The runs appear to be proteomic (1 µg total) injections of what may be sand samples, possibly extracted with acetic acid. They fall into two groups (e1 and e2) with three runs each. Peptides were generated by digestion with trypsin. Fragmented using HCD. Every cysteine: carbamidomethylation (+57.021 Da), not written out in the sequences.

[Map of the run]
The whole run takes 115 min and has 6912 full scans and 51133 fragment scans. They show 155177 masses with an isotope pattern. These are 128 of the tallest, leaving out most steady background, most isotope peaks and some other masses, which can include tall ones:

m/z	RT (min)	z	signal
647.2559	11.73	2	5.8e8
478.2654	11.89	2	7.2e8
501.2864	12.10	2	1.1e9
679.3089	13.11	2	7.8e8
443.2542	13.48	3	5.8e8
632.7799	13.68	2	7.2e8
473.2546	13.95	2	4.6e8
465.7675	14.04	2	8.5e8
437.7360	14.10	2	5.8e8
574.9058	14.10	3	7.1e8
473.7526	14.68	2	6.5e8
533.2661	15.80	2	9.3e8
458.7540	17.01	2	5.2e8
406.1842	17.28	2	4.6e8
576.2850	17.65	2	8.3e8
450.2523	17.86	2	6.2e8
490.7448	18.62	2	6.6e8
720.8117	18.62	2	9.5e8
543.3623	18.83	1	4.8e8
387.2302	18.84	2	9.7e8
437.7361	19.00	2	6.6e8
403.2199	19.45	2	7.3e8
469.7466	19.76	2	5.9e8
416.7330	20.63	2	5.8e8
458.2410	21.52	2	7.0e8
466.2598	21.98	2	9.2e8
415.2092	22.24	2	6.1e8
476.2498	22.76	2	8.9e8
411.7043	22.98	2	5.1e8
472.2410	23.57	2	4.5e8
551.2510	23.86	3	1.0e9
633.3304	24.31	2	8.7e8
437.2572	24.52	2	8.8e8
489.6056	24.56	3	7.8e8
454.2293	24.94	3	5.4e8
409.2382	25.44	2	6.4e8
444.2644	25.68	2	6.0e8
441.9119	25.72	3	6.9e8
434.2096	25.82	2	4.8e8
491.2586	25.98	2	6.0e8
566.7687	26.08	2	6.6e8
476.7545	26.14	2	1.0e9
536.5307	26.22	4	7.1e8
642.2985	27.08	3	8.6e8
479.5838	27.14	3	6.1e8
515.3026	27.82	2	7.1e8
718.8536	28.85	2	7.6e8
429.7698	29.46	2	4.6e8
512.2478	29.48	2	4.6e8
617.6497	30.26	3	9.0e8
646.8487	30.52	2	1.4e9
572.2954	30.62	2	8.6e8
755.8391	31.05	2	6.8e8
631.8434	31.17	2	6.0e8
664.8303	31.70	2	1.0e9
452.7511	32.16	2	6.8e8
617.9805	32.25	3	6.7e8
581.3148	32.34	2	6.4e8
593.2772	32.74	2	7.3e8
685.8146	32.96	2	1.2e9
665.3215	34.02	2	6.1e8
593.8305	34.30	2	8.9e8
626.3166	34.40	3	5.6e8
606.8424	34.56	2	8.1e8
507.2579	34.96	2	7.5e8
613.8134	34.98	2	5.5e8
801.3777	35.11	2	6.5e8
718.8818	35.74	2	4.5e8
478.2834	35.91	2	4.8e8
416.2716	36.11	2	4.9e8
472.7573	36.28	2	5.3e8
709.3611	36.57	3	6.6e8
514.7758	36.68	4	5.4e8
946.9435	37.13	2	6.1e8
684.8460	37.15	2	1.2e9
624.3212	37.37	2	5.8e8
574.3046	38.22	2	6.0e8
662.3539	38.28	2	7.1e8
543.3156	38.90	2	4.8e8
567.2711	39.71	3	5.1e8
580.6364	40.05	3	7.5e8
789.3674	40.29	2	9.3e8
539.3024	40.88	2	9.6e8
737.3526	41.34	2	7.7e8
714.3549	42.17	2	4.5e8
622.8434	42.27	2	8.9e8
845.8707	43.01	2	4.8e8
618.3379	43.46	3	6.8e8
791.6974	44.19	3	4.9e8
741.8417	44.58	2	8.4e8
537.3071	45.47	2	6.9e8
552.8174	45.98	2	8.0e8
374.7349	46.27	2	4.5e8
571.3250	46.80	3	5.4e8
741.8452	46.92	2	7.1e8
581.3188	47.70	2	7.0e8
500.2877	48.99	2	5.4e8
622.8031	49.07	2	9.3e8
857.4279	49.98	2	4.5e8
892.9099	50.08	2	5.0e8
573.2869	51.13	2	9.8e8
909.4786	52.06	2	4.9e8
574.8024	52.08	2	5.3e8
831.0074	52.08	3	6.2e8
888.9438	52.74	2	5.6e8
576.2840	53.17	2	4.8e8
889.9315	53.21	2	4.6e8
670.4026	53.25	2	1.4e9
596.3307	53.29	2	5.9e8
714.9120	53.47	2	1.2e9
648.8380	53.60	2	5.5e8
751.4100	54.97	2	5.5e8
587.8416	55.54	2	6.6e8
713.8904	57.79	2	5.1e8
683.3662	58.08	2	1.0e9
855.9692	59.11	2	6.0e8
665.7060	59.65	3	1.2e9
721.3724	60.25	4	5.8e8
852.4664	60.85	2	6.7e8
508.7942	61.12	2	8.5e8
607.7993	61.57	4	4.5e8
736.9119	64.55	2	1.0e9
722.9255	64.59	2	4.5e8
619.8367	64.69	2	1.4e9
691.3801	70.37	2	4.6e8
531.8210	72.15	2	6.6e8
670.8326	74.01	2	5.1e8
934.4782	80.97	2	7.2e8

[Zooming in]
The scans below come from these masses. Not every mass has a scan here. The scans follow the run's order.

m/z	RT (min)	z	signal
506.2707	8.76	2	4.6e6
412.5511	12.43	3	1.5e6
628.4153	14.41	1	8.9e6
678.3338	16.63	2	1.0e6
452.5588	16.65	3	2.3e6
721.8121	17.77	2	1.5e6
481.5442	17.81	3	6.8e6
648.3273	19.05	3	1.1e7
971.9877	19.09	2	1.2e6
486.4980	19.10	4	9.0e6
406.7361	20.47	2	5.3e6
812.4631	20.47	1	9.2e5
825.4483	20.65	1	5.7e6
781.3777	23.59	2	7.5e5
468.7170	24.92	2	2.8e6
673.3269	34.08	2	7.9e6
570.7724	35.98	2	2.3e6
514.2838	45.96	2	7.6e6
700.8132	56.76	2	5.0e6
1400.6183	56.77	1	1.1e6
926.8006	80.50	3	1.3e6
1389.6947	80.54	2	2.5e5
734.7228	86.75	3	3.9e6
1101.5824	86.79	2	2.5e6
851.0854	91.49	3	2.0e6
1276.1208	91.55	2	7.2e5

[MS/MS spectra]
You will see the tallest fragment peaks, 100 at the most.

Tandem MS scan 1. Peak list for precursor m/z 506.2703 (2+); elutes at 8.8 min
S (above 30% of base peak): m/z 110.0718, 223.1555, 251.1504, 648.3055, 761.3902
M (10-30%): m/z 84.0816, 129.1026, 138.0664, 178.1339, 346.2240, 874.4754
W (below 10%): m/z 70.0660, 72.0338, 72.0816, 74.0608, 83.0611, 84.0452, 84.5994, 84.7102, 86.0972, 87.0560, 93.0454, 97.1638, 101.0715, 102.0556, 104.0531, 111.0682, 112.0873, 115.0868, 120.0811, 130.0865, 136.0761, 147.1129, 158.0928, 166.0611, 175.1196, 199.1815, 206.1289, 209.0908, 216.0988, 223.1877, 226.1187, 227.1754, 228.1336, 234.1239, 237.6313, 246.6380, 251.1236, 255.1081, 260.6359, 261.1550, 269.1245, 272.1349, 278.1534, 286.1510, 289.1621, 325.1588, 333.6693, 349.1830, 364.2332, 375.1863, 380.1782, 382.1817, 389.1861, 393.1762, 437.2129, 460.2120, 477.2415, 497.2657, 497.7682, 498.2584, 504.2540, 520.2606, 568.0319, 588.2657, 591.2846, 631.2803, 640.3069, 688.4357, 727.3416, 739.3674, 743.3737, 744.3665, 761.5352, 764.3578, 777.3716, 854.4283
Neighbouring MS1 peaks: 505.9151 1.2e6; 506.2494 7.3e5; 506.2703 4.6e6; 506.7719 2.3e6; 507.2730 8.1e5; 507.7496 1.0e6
What each peak is: imm(H) = 110.0718, y7 = 761.3902, a2 = 223.1555, b2 = 251.1504, y6 = 648.3055, y8 = 874.4754, b3-H2O = 346.2240, y1 = 175.1196, imm(L/I) = 86.0972, b3 = 364.2332, imm(Q) = 101.0715, y7-NH3 = 744.3665, imm(Q-NH3) = 84.0452, imm(R-NH3) = 112.0873, y5 = 591.2846, prec-H2O 2+ isotope = 497.7682, y2-NH3 = 272.1349, y4 = 504.2540, internal-LL-CO = 199.1815, prec-H2O 2+ = 497.2657, y1-NH3 = 158.0928, y2 = 289.1621, y7-H2O = 743.3737, internal-LL = 227.1754, imm(N) = 87.0560, y6-NH3 = 631.2803, internal-SQ = 216.0988
Proposed peptide: HLLGSSQNR - confident
Probably mixed in: ERPHEQVYQSSR [z=3] - b2 = 286.1510, y3 = 349.1830, y4 = 477.2415, b4 = 520.2606, y5 = 640.3069

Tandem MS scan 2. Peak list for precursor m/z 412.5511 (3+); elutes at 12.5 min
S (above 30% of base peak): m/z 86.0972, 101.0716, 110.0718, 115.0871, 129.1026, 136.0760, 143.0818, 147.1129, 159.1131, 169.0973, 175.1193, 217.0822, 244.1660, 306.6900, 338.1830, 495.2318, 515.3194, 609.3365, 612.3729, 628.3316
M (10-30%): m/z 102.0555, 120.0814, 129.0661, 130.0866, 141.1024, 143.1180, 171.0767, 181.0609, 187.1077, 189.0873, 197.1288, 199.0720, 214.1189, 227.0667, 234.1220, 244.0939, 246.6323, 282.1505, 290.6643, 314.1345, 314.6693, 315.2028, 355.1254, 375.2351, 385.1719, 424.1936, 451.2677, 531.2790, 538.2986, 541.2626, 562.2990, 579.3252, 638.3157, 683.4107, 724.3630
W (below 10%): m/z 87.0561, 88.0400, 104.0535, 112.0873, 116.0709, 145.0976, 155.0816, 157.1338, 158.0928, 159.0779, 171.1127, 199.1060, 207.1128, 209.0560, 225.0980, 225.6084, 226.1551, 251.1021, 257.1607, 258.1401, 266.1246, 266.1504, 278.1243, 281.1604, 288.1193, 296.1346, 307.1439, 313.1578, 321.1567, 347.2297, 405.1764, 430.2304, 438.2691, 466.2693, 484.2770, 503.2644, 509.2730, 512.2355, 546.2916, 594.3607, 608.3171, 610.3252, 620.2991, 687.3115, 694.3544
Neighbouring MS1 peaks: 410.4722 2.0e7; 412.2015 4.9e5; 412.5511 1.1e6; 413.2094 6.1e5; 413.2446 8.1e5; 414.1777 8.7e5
What each peak is: imm(L/I) = 86.0972, imm(H) = 110.0718, imm(Q) = 101.0716, y2 = 244.1660, y6 = 628.3316, y1-H2O = 129.1026, b5 = 495.2318, y1 = 147.1129, b4 = 424.1936, internal-PTDA = 385.1719, y5 = 531.2790, internal-PTD = 314.1345, y1-NH3 = 130.0866, y6 2+ = 314.6693, y3 = 315.2028, imm(D) = 88.0400, y6-H2O = 610.3252, b3 = 296.1346, y2-H2O = 226.1551, internal-TDA = 288.1193, b6 = 608.3171, y4 = 430.2304, b2 = 159.0779, b3-H2O = 278.1243
Proposed peptide: ASHQALPTDAPK - confident
Probably mixed in: AAAPPASLK [z=2] - b2 = 143.0818, b3 = 214.1189, y3 = 347.2297, y5 = 515.3194, y6 = 612.3729, y7 = 683.4107

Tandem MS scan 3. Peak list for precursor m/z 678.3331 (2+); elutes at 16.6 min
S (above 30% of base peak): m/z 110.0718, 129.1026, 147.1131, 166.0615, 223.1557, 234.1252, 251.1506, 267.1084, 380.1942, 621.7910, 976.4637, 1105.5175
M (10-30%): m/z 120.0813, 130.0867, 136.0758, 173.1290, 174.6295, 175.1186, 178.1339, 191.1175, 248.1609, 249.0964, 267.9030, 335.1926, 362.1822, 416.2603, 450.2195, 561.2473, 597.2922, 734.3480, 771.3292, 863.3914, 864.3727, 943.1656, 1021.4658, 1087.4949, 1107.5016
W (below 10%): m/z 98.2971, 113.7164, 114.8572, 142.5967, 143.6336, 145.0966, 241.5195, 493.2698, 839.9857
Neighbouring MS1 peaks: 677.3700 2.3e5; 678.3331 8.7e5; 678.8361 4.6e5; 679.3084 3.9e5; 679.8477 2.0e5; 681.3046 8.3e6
What each peak is: b2 = 251.1506, imm(H) = 110.0718, y10 2+ = 621.7910, y9 = 1105.5175, b3 = 380.1942, y1-H2O = 129.1026, y1 = 147.1131, a2 = 223.1557, internal-HE = 267.1084, imm(F) = 120.0813, y6 = 734.3480, y3 = 335.1926, y1-NH3 = 130.0867, internal-HE-H2O = 249.0964, y4 = 450.2195, y7 = 863.3914, b3-H2O = 362.1822, y5 = 597.2922, y2 = 248.1609, b8 = 1021.4658
Proposed peptide: IHEIEHFDSTK - confident

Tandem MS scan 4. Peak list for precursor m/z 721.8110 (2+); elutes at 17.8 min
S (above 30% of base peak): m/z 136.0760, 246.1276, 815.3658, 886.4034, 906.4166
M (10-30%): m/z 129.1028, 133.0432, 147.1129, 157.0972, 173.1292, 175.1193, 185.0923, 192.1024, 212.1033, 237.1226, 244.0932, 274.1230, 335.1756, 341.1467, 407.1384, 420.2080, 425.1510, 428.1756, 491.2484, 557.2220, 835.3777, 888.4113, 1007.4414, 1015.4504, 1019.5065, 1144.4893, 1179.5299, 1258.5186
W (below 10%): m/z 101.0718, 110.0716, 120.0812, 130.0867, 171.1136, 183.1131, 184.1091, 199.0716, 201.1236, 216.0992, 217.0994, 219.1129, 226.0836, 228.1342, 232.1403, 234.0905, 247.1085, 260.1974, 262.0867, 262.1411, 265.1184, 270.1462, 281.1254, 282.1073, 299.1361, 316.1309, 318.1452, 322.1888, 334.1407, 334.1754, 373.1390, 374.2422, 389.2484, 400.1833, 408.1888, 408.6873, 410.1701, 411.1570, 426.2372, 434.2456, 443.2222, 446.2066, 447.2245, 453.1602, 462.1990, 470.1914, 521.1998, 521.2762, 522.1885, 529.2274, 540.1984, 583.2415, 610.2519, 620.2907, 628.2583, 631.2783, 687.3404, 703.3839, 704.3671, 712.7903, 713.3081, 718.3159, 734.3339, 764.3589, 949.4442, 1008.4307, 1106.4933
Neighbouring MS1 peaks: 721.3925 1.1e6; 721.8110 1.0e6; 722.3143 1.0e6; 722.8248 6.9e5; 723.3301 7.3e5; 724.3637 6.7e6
What each peak is: y7 = 815.3658, y8 = 886.4034, y1 = 175.1193, y9 = 1015.4504, a2 = 157.0972, b2 = 185.0923, y10 = 1144.4893, internal-PNE = 341.1467, y11 = 1258.5186, b4 = 428.1756, b5 = 557.2220, internal-NEE = 373.1390, y6 = 718.3159, b3 = 299.1361, y3 = 443.2222, internal-PNEE = 470.1914, b3-NH3 = 282.1073, b6-H2O = 610.2519, b6 = 628.2583, b3-H2O = 281.1254, b4-H2O = 410.1701, imm(H) = 110.0716, prec-NH3 2+ = 713.3081, a4 = 400.1833, y5 = 631.2783, b4-NH3 = 411.1570, b5-NH3 = 540.1984, y7 2+ = 408.1888, a5 = 529.2274
Proposed peptide: SPNEEAPSGMMHR - confident

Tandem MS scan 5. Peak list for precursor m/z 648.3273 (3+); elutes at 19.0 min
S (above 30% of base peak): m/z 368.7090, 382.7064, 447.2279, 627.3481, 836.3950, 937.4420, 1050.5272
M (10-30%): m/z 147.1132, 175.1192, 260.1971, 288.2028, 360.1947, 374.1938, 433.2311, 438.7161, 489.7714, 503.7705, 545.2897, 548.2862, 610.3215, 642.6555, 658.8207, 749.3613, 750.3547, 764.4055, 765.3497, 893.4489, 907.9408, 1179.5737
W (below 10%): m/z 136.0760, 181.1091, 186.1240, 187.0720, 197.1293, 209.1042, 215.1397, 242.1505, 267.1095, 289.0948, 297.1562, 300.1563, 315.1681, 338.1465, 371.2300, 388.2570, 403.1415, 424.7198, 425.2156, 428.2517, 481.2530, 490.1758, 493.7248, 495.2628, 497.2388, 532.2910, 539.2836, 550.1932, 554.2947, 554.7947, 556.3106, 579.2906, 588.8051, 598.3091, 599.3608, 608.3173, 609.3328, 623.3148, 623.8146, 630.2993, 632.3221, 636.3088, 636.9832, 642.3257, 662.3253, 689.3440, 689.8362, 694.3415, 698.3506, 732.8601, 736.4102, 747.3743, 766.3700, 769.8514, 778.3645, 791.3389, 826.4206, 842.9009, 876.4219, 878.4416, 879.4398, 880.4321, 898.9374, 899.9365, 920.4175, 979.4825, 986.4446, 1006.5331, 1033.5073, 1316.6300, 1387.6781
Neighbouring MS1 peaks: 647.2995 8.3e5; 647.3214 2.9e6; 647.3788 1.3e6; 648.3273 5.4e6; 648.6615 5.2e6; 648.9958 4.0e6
What each peak is: b8 2+ = 447.2279, y8 = 937.4420, b7 2+ = 382.7064, y7 = 836.3950, y9 = 1050.5272, b6 = 627.3481, y6 = 749.3613, y10 = 1179.5737, y16 2+ = 907.9408, b7 = 764.4055, b8 = 893.4489, b8-NH3 2+ = 438.7161, b9 2+ = 503.7705, prec-NH3 3+ = 642.6555, b7-NH3 2+ = 374.1938, y1 = 147.1132, y11 2+ = 658.8207, b6-NH3 = 610.3215, y2 = 260.1971, y4 = 548.2862, b10-H2O 2+ = 545.2897, internal-CQ = 289.0948, b13 2+ = 698.3506, y5 = 662.3253, y11 = 1316.6300, b10 2+ isotope = 554.7947, b12-H2O 2+ = 632.3221, b10 2+ = 554.2947, internal-IT = 215.1397, prec-H2O 3+ = 642.3257, internal-HE = 267.1095, b9 = 1006.5331, internal-GEL = 300.1563, y8-NH3 = 920.4175, b14 2+ = 778.3645, b5-NH3 = 539.2836, y3 = 388.2570, b8-NH3 = 876.4219, b16 2+ = 898.9374, y12 2+ = 694.3415, y12 = 1387.6781, b5 = 556.3106, b3-H2O = 297.1562, b13-H2O 2+ = 689.3440, a7 = 736.4102, y3-NH3 = 371.2300, internal-AHE = 338.1465, b4 = 428.2517, b13-NH3 2+ = 689.8362, b7-NH3 = 747.3743, b6-H2O = 609.3328, b14-NH3 2+ = 769.8514, b11-H2O 2+ = 588.8051, internal-LQ = 242.1505, b3 = 315.1681, internal-SNCQ = 490.1758, internal-IT-H2O = 197.1293, internal-GE = 187.0720, y9-NH3 = 1033.5073, internal-AH-CO = 181.1091, internal-NCQ = 403.1415, b9-NH3 2+ = 495.2628, internal-AH = 209.1042, b2 = 186.1240
Proposed peptide: KGELQAHEITSSNCQIK - confident

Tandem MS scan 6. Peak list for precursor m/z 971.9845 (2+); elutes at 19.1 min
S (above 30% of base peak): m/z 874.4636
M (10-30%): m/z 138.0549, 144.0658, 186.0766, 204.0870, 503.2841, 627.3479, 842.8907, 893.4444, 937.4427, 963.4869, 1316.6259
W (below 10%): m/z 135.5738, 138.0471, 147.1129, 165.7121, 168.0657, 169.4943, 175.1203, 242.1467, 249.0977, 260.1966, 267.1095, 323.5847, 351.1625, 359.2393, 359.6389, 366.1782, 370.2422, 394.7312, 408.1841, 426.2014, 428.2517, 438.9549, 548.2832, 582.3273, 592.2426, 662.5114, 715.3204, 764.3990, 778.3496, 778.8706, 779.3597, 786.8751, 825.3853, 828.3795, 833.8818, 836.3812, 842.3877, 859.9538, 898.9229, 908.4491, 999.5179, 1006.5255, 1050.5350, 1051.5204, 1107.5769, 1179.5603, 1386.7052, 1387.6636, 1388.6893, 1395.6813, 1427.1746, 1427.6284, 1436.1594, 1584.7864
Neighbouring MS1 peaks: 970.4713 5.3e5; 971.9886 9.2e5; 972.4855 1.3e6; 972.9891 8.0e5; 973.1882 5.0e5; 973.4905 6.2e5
Same neutral mass as scan 5, in a different charge state and at about the same time. Shared peaks include scan 5's y2, y4, y7, y8, y9, y10, y11 and y12.
What each peak is: prec-NH3 2+ = 963.4869, b8 = 893.4444, y11 = 1316.6259, y8 = 937.4427, b6 = 627.3479, b9 = 1006.5255, b15 2+ = 842.3877, y12 = 1387.6636, y10 = 1179.5603, y9 = 1050.5350, b7 = 764.3990, y7 = 836.3812, y2 = 260.1966, b10 = 1107.5769, b14 2+ = 778.3496, b16 2+ = 898.9229, y1 = 147.1129, b13 = 1395.6813, y4 = 548.2832, b15-NH3 2+ = 833.8818, y3-H2O = 370.2422, b4 = 428.2517
Proposed peptide: KGELQAHEITSSNCQIK - confident

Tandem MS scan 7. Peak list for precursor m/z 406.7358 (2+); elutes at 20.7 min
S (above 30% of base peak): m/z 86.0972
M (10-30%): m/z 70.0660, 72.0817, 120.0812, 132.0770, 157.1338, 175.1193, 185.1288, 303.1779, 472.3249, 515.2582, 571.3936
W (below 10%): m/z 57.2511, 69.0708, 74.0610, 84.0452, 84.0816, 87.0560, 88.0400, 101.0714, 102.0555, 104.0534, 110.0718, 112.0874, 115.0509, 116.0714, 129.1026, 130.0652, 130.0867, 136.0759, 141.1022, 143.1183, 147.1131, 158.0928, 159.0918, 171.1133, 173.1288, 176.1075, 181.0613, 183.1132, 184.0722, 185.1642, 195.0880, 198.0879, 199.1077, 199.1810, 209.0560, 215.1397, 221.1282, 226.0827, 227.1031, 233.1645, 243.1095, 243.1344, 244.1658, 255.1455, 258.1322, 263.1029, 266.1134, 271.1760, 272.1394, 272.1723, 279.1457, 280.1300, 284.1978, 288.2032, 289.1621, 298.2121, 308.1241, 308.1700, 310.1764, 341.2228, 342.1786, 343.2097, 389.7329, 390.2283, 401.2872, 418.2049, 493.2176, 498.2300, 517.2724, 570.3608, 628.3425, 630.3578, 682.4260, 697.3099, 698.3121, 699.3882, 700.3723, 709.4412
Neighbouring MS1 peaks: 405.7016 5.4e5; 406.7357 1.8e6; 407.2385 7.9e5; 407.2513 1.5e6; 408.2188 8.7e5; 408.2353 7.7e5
What each peak is: imm(L/I) = 86.0972, y4 = 515.2582, a2 = 157.1338, b2 = 185.1288, y1 = 175.1193, imm(P) = 70.0660, imm(N) = 87.0560, y2 = 289.1621, y4 2+ = 258.1322, y3 = 418.2049, imm(E-H2O) = 84.0452, y5 = 628.3425, y1-NH3 = 158.0928, y4-NH3 = 498.2300, imm(E) = 102.0555, y2-NH3 = 272.1394, imm(R-NH3) = 112.0874, b3 = 298.2121, internal-PE-CO = 199.1077, internal-PE = 227.1031
Proposed peptide: LAIPENR - confident

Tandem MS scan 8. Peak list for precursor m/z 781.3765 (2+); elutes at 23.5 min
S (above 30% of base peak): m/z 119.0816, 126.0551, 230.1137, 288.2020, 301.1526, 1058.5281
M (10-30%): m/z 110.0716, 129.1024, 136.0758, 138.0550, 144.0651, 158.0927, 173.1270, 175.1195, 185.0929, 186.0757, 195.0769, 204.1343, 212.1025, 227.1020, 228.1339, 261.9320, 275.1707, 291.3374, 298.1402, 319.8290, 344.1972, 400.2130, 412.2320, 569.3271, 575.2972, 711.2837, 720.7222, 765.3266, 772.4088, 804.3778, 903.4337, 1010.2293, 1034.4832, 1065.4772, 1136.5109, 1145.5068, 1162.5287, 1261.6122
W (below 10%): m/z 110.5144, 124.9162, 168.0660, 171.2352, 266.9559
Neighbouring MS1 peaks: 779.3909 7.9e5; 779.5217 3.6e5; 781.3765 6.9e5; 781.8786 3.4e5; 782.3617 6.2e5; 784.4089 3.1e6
What each peak is: b2 = 230.1137, b3 = 301.1526, y9 = 1034.4832, y10-NH3 = 1145.5068, y1-H2O = 129.1024, y8 = 903.4337, y7 = 804.3778, y10 = 1162.5287, imm(H) = 110.0716, y4 = 412.2320, y11 = 1261.6122, y5 = 575.2972, imm(Y) = 136.0758, y3 = 275.1707, b4 = 400.2130, y2 = 204.1343, b2-H2O = 212.1025, internal-VQ = 228.1339
Proposed peptide: TQAVQMVNDYHAGK - confident

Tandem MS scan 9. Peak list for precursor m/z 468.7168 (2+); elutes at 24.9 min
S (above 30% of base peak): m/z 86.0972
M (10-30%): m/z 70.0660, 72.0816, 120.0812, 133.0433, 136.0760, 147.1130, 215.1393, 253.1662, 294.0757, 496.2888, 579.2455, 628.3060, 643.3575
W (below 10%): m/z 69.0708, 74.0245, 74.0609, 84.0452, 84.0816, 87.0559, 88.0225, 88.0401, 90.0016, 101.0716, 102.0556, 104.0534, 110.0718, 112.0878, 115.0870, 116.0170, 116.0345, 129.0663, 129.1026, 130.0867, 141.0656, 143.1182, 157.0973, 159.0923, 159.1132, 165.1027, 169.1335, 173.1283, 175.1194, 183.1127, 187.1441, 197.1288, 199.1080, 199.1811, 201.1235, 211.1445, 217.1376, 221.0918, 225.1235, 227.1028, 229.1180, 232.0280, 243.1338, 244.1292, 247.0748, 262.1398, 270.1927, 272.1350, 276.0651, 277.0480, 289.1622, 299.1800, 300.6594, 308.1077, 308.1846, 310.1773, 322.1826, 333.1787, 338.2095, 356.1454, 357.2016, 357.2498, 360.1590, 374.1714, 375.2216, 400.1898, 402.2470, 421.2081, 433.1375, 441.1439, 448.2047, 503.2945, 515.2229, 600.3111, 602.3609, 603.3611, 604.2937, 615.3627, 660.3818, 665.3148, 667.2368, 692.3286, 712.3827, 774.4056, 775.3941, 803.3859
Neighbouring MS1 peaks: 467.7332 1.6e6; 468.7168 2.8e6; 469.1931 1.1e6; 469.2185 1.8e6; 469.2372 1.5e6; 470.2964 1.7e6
What each peak is: imm(L/I) = 86.0972, imm(P) = 70.0660, imm(C(cam)) = 133.0433, imm(F) = 120.0812, b4 = 496.2888, b2-NH3 = 253.1662, b5 = 643.3575, y2 = 294.0757, b2 = 270.1927, a5 = 615.3627, imm(E) = 102.0556, imm(E-H2O) = 84.0452, imm(D) = 88.0401, y2-H2O = 276.0651, y1-H2O = 116.0345, b5 2+ = 322.1826, a6 = 775.3941, internal-PEF = 374.1714, b6 = 803.3859, y3 = 441.1439, imm(R-NH3) = 112.0878, y5 = 667.2368
Proposed peptide: LRPEFCD - likely

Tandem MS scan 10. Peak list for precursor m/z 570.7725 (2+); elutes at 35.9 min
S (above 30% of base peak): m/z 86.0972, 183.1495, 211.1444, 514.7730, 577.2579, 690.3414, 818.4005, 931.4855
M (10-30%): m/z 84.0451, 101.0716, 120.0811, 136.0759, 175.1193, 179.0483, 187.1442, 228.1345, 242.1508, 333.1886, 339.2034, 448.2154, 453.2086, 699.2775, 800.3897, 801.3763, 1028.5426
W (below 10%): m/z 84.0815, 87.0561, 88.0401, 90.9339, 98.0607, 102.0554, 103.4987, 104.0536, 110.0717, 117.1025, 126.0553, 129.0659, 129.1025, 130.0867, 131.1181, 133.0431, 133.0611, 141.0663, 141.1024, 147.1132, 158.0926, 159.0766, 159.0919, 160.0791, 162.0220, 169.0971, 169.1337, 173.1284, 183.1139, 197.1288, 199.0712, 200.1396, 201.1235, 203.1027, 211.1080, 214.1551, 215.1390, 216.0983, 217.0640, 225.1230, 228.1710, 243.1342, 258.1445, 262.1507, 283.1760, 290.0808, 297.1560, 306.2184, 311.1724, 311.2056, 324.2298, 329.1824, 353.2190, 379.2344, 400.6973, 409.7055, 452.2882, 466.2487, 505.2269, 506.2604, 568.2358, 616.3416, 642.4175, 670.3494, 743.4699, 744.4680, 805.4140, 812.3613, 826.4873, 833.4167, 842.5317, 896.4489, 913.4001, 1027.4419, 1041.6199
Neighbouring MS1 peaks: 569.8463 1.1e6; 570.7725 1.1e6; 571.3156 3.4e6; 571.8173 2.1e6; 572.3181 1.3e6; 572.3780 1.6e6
What each peak is: imm(L/I) = 86.0972, y1 = 175.1193, y5 = 699.2775, imm(Y) = 136.0759, b2 = 228.1345, y3 = 453.2086, b3-H2O = 311.1724, imm(M) = 104.0536, y4 = 568.2358, b3 = 329.1824, y6 = 812.3613, b2-NH3 = 211.1080, imm(N) = 87.0561, a2 = 200.1396, y1-NH3 = 158.0926, y8-H2O 2+ = 505.2269, imm(D) = 88.0401
Proposed peptide: LNTIMDYDR - confident
Probably mixed in: LPLQIEDASR [z=2] - b2 = 211.1444, y2 = 262.1507, b3 = 324.2298, y3 = 333.1886, y4 = 448.2154, b4 = 452.2882, y5 = 577.2579, y6 = 690.3414, y7 = 818.4005, y8 = 931.4855, y9 = 1028.5426

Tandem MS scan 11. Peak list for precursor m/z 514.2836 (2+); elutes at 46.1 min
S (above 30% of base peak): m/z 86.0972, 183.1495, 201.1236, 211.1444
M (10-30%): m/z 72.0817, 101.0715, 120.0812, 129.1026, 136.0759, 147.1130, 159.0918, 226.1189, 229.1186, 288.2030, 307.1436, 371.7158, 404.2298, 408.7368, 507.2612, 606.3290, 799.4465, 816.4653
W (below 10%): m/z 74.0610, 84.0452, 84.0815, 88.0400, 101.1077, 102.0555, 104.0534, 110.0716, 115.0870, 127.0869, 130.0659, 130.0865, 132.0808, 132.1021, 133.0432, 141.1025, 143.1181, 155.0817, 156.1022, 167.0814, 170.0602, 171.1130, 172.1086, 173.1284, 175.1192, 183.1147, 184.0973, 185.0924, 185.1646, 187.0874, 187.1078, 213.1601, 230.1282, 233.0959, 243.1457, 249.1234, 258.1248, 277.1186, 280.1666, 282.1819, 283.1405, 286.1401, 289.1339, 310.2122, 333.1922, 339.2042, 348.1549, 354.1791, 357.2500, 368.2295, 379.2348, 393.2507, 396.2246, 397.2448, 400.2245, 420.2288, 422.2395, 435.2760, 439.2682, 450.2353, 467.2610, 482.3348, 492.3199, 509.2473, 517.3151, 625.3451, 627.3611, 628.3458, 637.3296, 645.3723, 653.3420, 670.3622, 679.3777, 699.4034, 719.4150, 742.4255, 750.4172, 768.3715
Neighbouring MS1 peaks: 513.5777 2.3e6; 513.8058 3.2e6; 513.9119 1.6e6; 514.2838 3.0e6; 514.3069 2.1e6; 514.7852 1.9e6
What each peak is: a2 = 201.1236, imm(L/I) = 86.0972, y7 = 799.4465, b2 = 229.1186, y1 = 147.1130, b6-H2O = 606.3290, imm(Q) = 101.0715, imm(W) = 159.0918, y1-H2O = 129.1026, y3 = 404.2298, y6 2+ = 371.7158, imm(K-NH3) = 84.0815, y2 = 333.1922, y1-NH3 = 130.0865, y4 = 517.3151, internal-GPQ = 283.1405, a1 = 88.0400, y6 = 742.4255, y5 = 645.3723, imm(Q-NH3) = 84.0452, internal-PQI = 339.2042, y5-NH3 = 628.3458, y7 2+ = 400.2245, internal-LGPQ = 396.2246, b3 = 286.1401, imm(K) = 101.1077
Proposed peptide: DLGPQIAWK - confident

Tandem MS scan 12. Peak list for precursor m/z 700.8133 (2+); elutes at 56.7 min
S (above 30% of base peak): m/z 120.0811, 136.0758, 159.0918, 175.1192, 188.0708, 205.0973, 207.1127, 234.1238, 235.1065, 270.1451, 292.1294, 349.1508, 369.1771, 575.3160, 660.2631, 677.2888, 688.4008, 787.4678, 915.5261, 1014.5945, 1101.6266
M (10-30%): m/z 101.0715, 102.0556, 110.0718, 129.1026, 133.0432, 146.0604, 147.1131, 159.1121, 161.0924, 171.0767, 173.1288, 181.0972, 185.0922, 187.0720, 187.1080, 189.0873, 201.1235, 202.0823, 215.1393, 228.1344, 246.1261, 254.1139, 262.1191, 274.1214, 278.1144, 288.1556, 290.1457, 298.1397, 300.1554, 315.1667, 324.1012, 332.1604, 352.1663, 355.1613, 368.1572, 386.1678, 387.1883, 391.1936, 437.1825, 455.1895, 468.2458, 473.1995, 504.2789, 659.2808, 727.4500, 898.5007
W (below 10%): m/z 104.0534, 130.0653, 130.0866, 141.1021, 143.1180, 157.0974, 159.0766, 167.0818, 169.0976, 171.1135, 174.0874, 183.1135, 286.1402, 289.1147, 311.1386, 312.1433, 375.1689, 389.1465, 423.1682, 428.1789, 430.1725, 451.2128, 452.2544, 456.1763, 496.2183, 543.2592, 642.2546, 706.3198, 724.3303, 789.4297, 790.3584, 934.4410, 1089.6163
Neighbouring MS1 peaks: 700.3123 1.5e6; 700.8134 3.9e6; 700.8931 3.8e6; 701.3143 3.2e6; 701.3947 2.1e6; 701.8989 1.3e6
What each peak is: imm(Y) = 136.0758, y6 = 677.2888, y1 = 205.0973, b3-H2O = 270.1451, y2 = 292.1294, imm(W) = 159.0918, y6-NH3 = 660.2631, internal-PSSNS = 473.1995, b3 = 288.1556, internal-PSSN = 386.1678, b2 = 189.0873, y2-H2O = 274.1214, y6-H2O = 659.2808, imm(C(cam)) = 133.0432, b2-H2O = 171.0767, a2 = 161.0924, internal-YCL = 437.1825, internal-VYC = 423.1682, b6 = 724.3303, b6-H2O = 706.3198, internal-SSN = 289.1147, y3-NH3 = 389.1465
Proposed peptide: TSVYCLPSSNSW - confident

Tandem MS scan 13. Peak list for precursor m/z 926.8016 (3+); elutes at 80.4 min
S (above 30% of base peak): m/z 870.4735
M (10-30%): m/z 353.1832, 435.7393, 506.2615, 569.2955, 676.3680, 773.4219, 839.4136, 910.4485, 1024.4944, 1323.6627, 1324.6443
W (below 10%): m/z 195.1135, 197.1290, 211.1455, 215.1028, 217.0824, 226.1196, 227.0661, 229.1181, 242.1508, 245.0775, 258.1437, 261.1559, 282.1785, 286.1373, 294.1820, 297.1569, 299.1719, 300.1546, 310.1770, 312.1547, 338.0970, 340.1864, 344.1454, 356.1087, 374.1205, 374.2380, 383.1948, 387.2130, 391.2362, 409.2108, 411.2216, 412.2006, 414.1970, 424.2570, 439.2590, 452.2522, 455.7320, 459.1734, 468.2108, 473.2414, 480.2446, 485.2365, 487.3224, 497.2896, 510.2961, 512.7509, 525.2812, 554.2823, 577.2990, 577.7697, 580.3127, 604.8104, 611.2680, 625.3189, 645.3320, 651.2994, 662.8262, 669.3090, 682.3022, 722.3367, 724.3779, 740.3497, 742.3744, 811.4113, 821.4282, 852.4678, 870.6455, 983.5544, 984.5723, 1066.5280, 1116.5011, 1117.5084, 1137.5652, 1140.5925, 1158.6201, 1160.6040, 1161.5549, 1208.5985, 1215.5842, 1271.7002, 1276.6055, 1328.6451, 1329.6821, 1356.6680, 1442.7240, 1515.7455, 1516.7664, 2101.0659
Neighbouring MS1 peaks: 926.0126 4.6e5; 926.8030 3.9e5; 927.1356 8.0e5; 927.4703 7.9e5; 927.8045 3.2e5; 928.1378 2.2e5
What each peak is: y8 = 870.4735, y7 = 773.4219, b10 = 1024.4944, y8 2+ = 435.7393, b8 = 839.4136, b9 = 910.4485, y6 = 676.3680, b13 = 1323.6627, internal-PPPVD = 506.2615, b11 = 1137.5652, internal-ED = 245.0775, y8-H2O = 852.4678, internal-PLEVDD = 669.3090, internal-EVD = 344.1454, y9 = 983.5544, y7 2+ = 387.2130, y4 = 480.2446, internal-PLE = 340.1864, internal-ED-H2O = 227.0661, internal-PPVD = 409.2108, b7 = 740.3497, internal-PV = 197.1290, internal-PLEVD = 554.2823, internal-VD = 215.1028, b12 = 1208.5985, internal-EV = 229.1181, internal-PPPVDA = 577.2990, internal-ED-CO = 217.0824, y12 = 1356.6680, b5 = 510.2961, b7-H2O = 722.3367, internal-PL = 211.1455, internal-LAD = 300.1546, internal-PVDA = 383.1948, internal-EDE = 374.1205, internal-EVDD = 459.1734, internal-EDE-H2O = 356.1087, b4 = 411.2216, internal-DVA = 286.1373, internal-PVD = 312.1547, b6 = 625.3189, internal-NLAD = 414.1970, b3 = 282.1785, internal-ANL = 299.1719, internal-PPPV = 391.2362, internal-PP = 195.1135, y2 = 294.1820
Proposed peptide: APLEVDDVANLADVEDEIPPPVDAFK - confident

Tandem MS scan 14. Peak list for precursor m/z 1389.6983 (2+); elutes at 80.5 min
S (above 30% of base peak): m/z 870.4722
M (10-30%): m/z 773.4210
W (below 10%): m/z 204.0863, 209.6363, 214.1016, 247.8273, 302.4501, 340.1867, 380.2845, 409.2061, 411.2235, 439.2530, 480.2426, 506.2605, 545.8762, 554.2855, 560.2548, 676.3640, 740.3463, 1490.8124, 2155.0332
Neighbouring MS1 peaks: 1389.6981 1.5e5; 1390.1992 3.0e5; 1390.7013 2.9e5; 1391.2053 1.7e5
Same neutral mass as scan 13, in a different charge state and at about the same time. The peaks in common include scan 13's b4, b7, y4, y6, y7 and y8.
What each peak is: y8 = 870.4722, y7 = 773.4210, y6 = 676.3640, b4 = 411.2235, internal-PLE = 340.1867, b7 = 740.3463, internal-PLEVD = 554.2855, internal-PLEV = 439.2530, internal-PPVD = 409.2061, y4 = 480.2426, internal-PPPVD = 506.2605
Proposed peptide: APLEVDDVANLADVEDEIPPPVDAFK - possible

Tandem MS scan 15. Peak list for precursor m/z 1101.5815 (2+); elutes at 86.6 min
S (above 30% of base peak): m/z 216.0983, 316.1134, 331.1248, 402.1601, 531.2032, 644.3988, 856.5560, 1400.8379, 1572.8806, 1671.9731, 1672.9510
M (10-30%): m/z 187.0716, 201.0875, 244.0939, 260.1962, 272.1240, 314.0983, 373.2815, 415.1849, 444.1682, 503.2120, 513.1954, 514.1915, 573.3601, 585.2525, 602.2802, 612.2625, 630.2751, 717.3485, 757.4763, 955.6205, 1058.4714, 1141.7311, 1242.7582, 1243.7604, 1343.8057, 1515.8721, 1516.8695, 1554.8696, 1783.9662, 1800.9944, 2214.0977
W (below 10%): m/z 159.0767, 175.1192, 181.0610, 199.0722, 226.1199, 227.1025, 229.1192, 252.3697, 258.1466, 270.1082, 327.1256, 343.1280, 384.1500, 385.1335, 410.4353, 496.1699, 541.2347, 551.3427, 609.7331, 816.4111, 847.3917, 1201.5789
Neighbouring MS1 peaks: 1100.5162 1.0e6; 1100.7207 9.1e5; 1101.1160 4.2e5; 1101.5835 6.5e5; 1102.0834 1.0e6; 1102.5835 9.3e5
What each peak is: y16 = 1572.8806, b3 = 331.1248, b5 = 531.2032, b2 = 216.0983, y14 = 1400.8379, internal-DAE = 316.1134, y17 = 1671.9731, b4 = 402.1601, y6 = 644.3988, y8 = 856.5560, y5 = 573.3601, b5-H2O = 513.1954, y7 = 757.4763, internal-AE = 201.0875, y9 = 955.6205, internal-DA = 187.0716, y12 isotope = 1243.7604, y15 isotope = 1516.8695, b6-H2O = 612.2625, y11 = 1141.7311, internal-DAEV = 415.1849, y16-H2O = 1554.8696, y3 = 373.2815, y12 = 1242.7582, y15 = 1515.8721, a6 = 602.2802, b3-NH3 = 314.0983, y2 = 260.1962, y13 = 1343.8057, y18 = 1800.9944, b6 = 630.2751, y18-NH3 = 1783.9662, internal-VGD = 272.1240, internal-QD = 244.0939, a5 = 503.2120, b2-NH3 = 199.0722, b4-H2O = 384.1500, internal-EV = 229.1192, internal-GT = 159.0767, b4-NH3 = 385.1335
Proposed peptide: SQDAEVGDGTTSVVVLAAEILK - confident

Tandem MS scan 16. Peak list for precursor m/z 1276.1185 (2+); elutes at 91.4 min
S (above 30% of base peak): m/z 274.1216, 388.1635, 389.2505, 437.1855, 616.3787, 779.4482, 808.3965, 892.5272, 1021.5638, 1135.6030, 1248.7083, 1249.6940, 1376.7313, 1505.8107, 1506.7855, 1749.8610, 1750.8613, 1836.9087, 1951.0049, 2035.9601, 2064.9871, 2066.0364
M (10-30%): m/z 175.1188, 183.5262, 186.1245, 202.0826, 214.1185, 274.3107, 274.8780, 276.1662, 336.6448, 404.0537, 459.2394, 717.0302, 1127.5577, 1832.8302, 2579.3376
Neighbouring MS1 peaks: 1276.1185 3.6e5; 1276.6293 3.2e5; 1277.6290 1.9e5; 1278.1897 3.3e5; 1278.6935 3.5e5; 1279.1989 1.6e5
What each peak is: y9 = 1135.6030, y15 = 1836.9087, y12 = 1505.8107, y17 = 2064.9871, y5 = 616.3787, y6 = 779.4482, y7 = 892.5272, y11 = 1376.7313, y10 = 1248.7083, y14 isotope = 1750.8613, y3 = 389.2505, y8 = 1021.5638, b2 = 274.1216, b3 = 388.1635, y14 = 1749.8610, y2 = 276.1662, internal-NV = 214.1185, internal-NV-CO = 186.1245, y1 = 175.1188, internal-SN = 202.0826
Proposed peptide: WSNVDLSDEEQLNELYNLLTR - confident

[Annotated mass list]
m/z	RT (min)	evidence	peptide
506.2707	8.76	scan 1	HLLGSSQNR
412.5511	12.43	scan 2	ASHQALPTDAPK
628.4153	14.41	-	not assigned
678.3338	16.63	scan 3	IHEIEHFDSTK
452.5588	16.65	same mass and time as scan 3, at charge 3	IHEIEHFDSTK
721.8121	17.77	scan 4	SPNEEAPSGMMHR
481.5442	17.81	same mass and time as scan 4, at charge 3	SPNEEAPSGMMHR
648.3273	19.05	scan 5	KGELQAHEITSSNCQIK
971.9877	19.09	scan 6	KGELQAHEITSSNCQIK
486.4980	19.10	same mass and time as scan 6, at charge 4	KGELQAHEITSSNCQIK
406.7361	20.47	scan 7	LAIPENR
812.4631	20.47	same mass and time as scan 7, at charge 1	LAIPENR
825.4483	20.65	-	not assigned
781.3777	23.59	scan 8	TQAVQMVNDYHAGK
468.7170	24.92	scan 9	LRPEFCD (uncertain)
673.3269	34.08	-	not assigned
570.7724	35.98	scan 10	LNTIMDYDR
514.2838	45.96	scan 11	DLGPQIAWK
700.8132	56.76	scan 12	TSVYCLPSSNSW
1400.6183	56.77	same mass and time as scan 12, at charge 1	TSVYCLPSSNSW
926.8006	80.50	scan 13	APLEVDDVANLADVEDEIPPPVDAFK
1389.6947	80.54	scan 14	APLEVDDVANLADVEDEIPPPVDAFK (uncertain)
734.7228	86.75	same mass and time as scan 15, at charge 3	SQDAEVGDGTTSVVVLAAEILK
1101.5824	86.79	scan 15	SQDAEVGDGTTSVVVLAAEILK
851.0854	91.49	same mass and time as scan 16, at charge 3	WSNVDLSDEEQLNELYNLLTR
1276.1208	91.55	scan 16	WSNVDLSDEEQLNELYNLLTR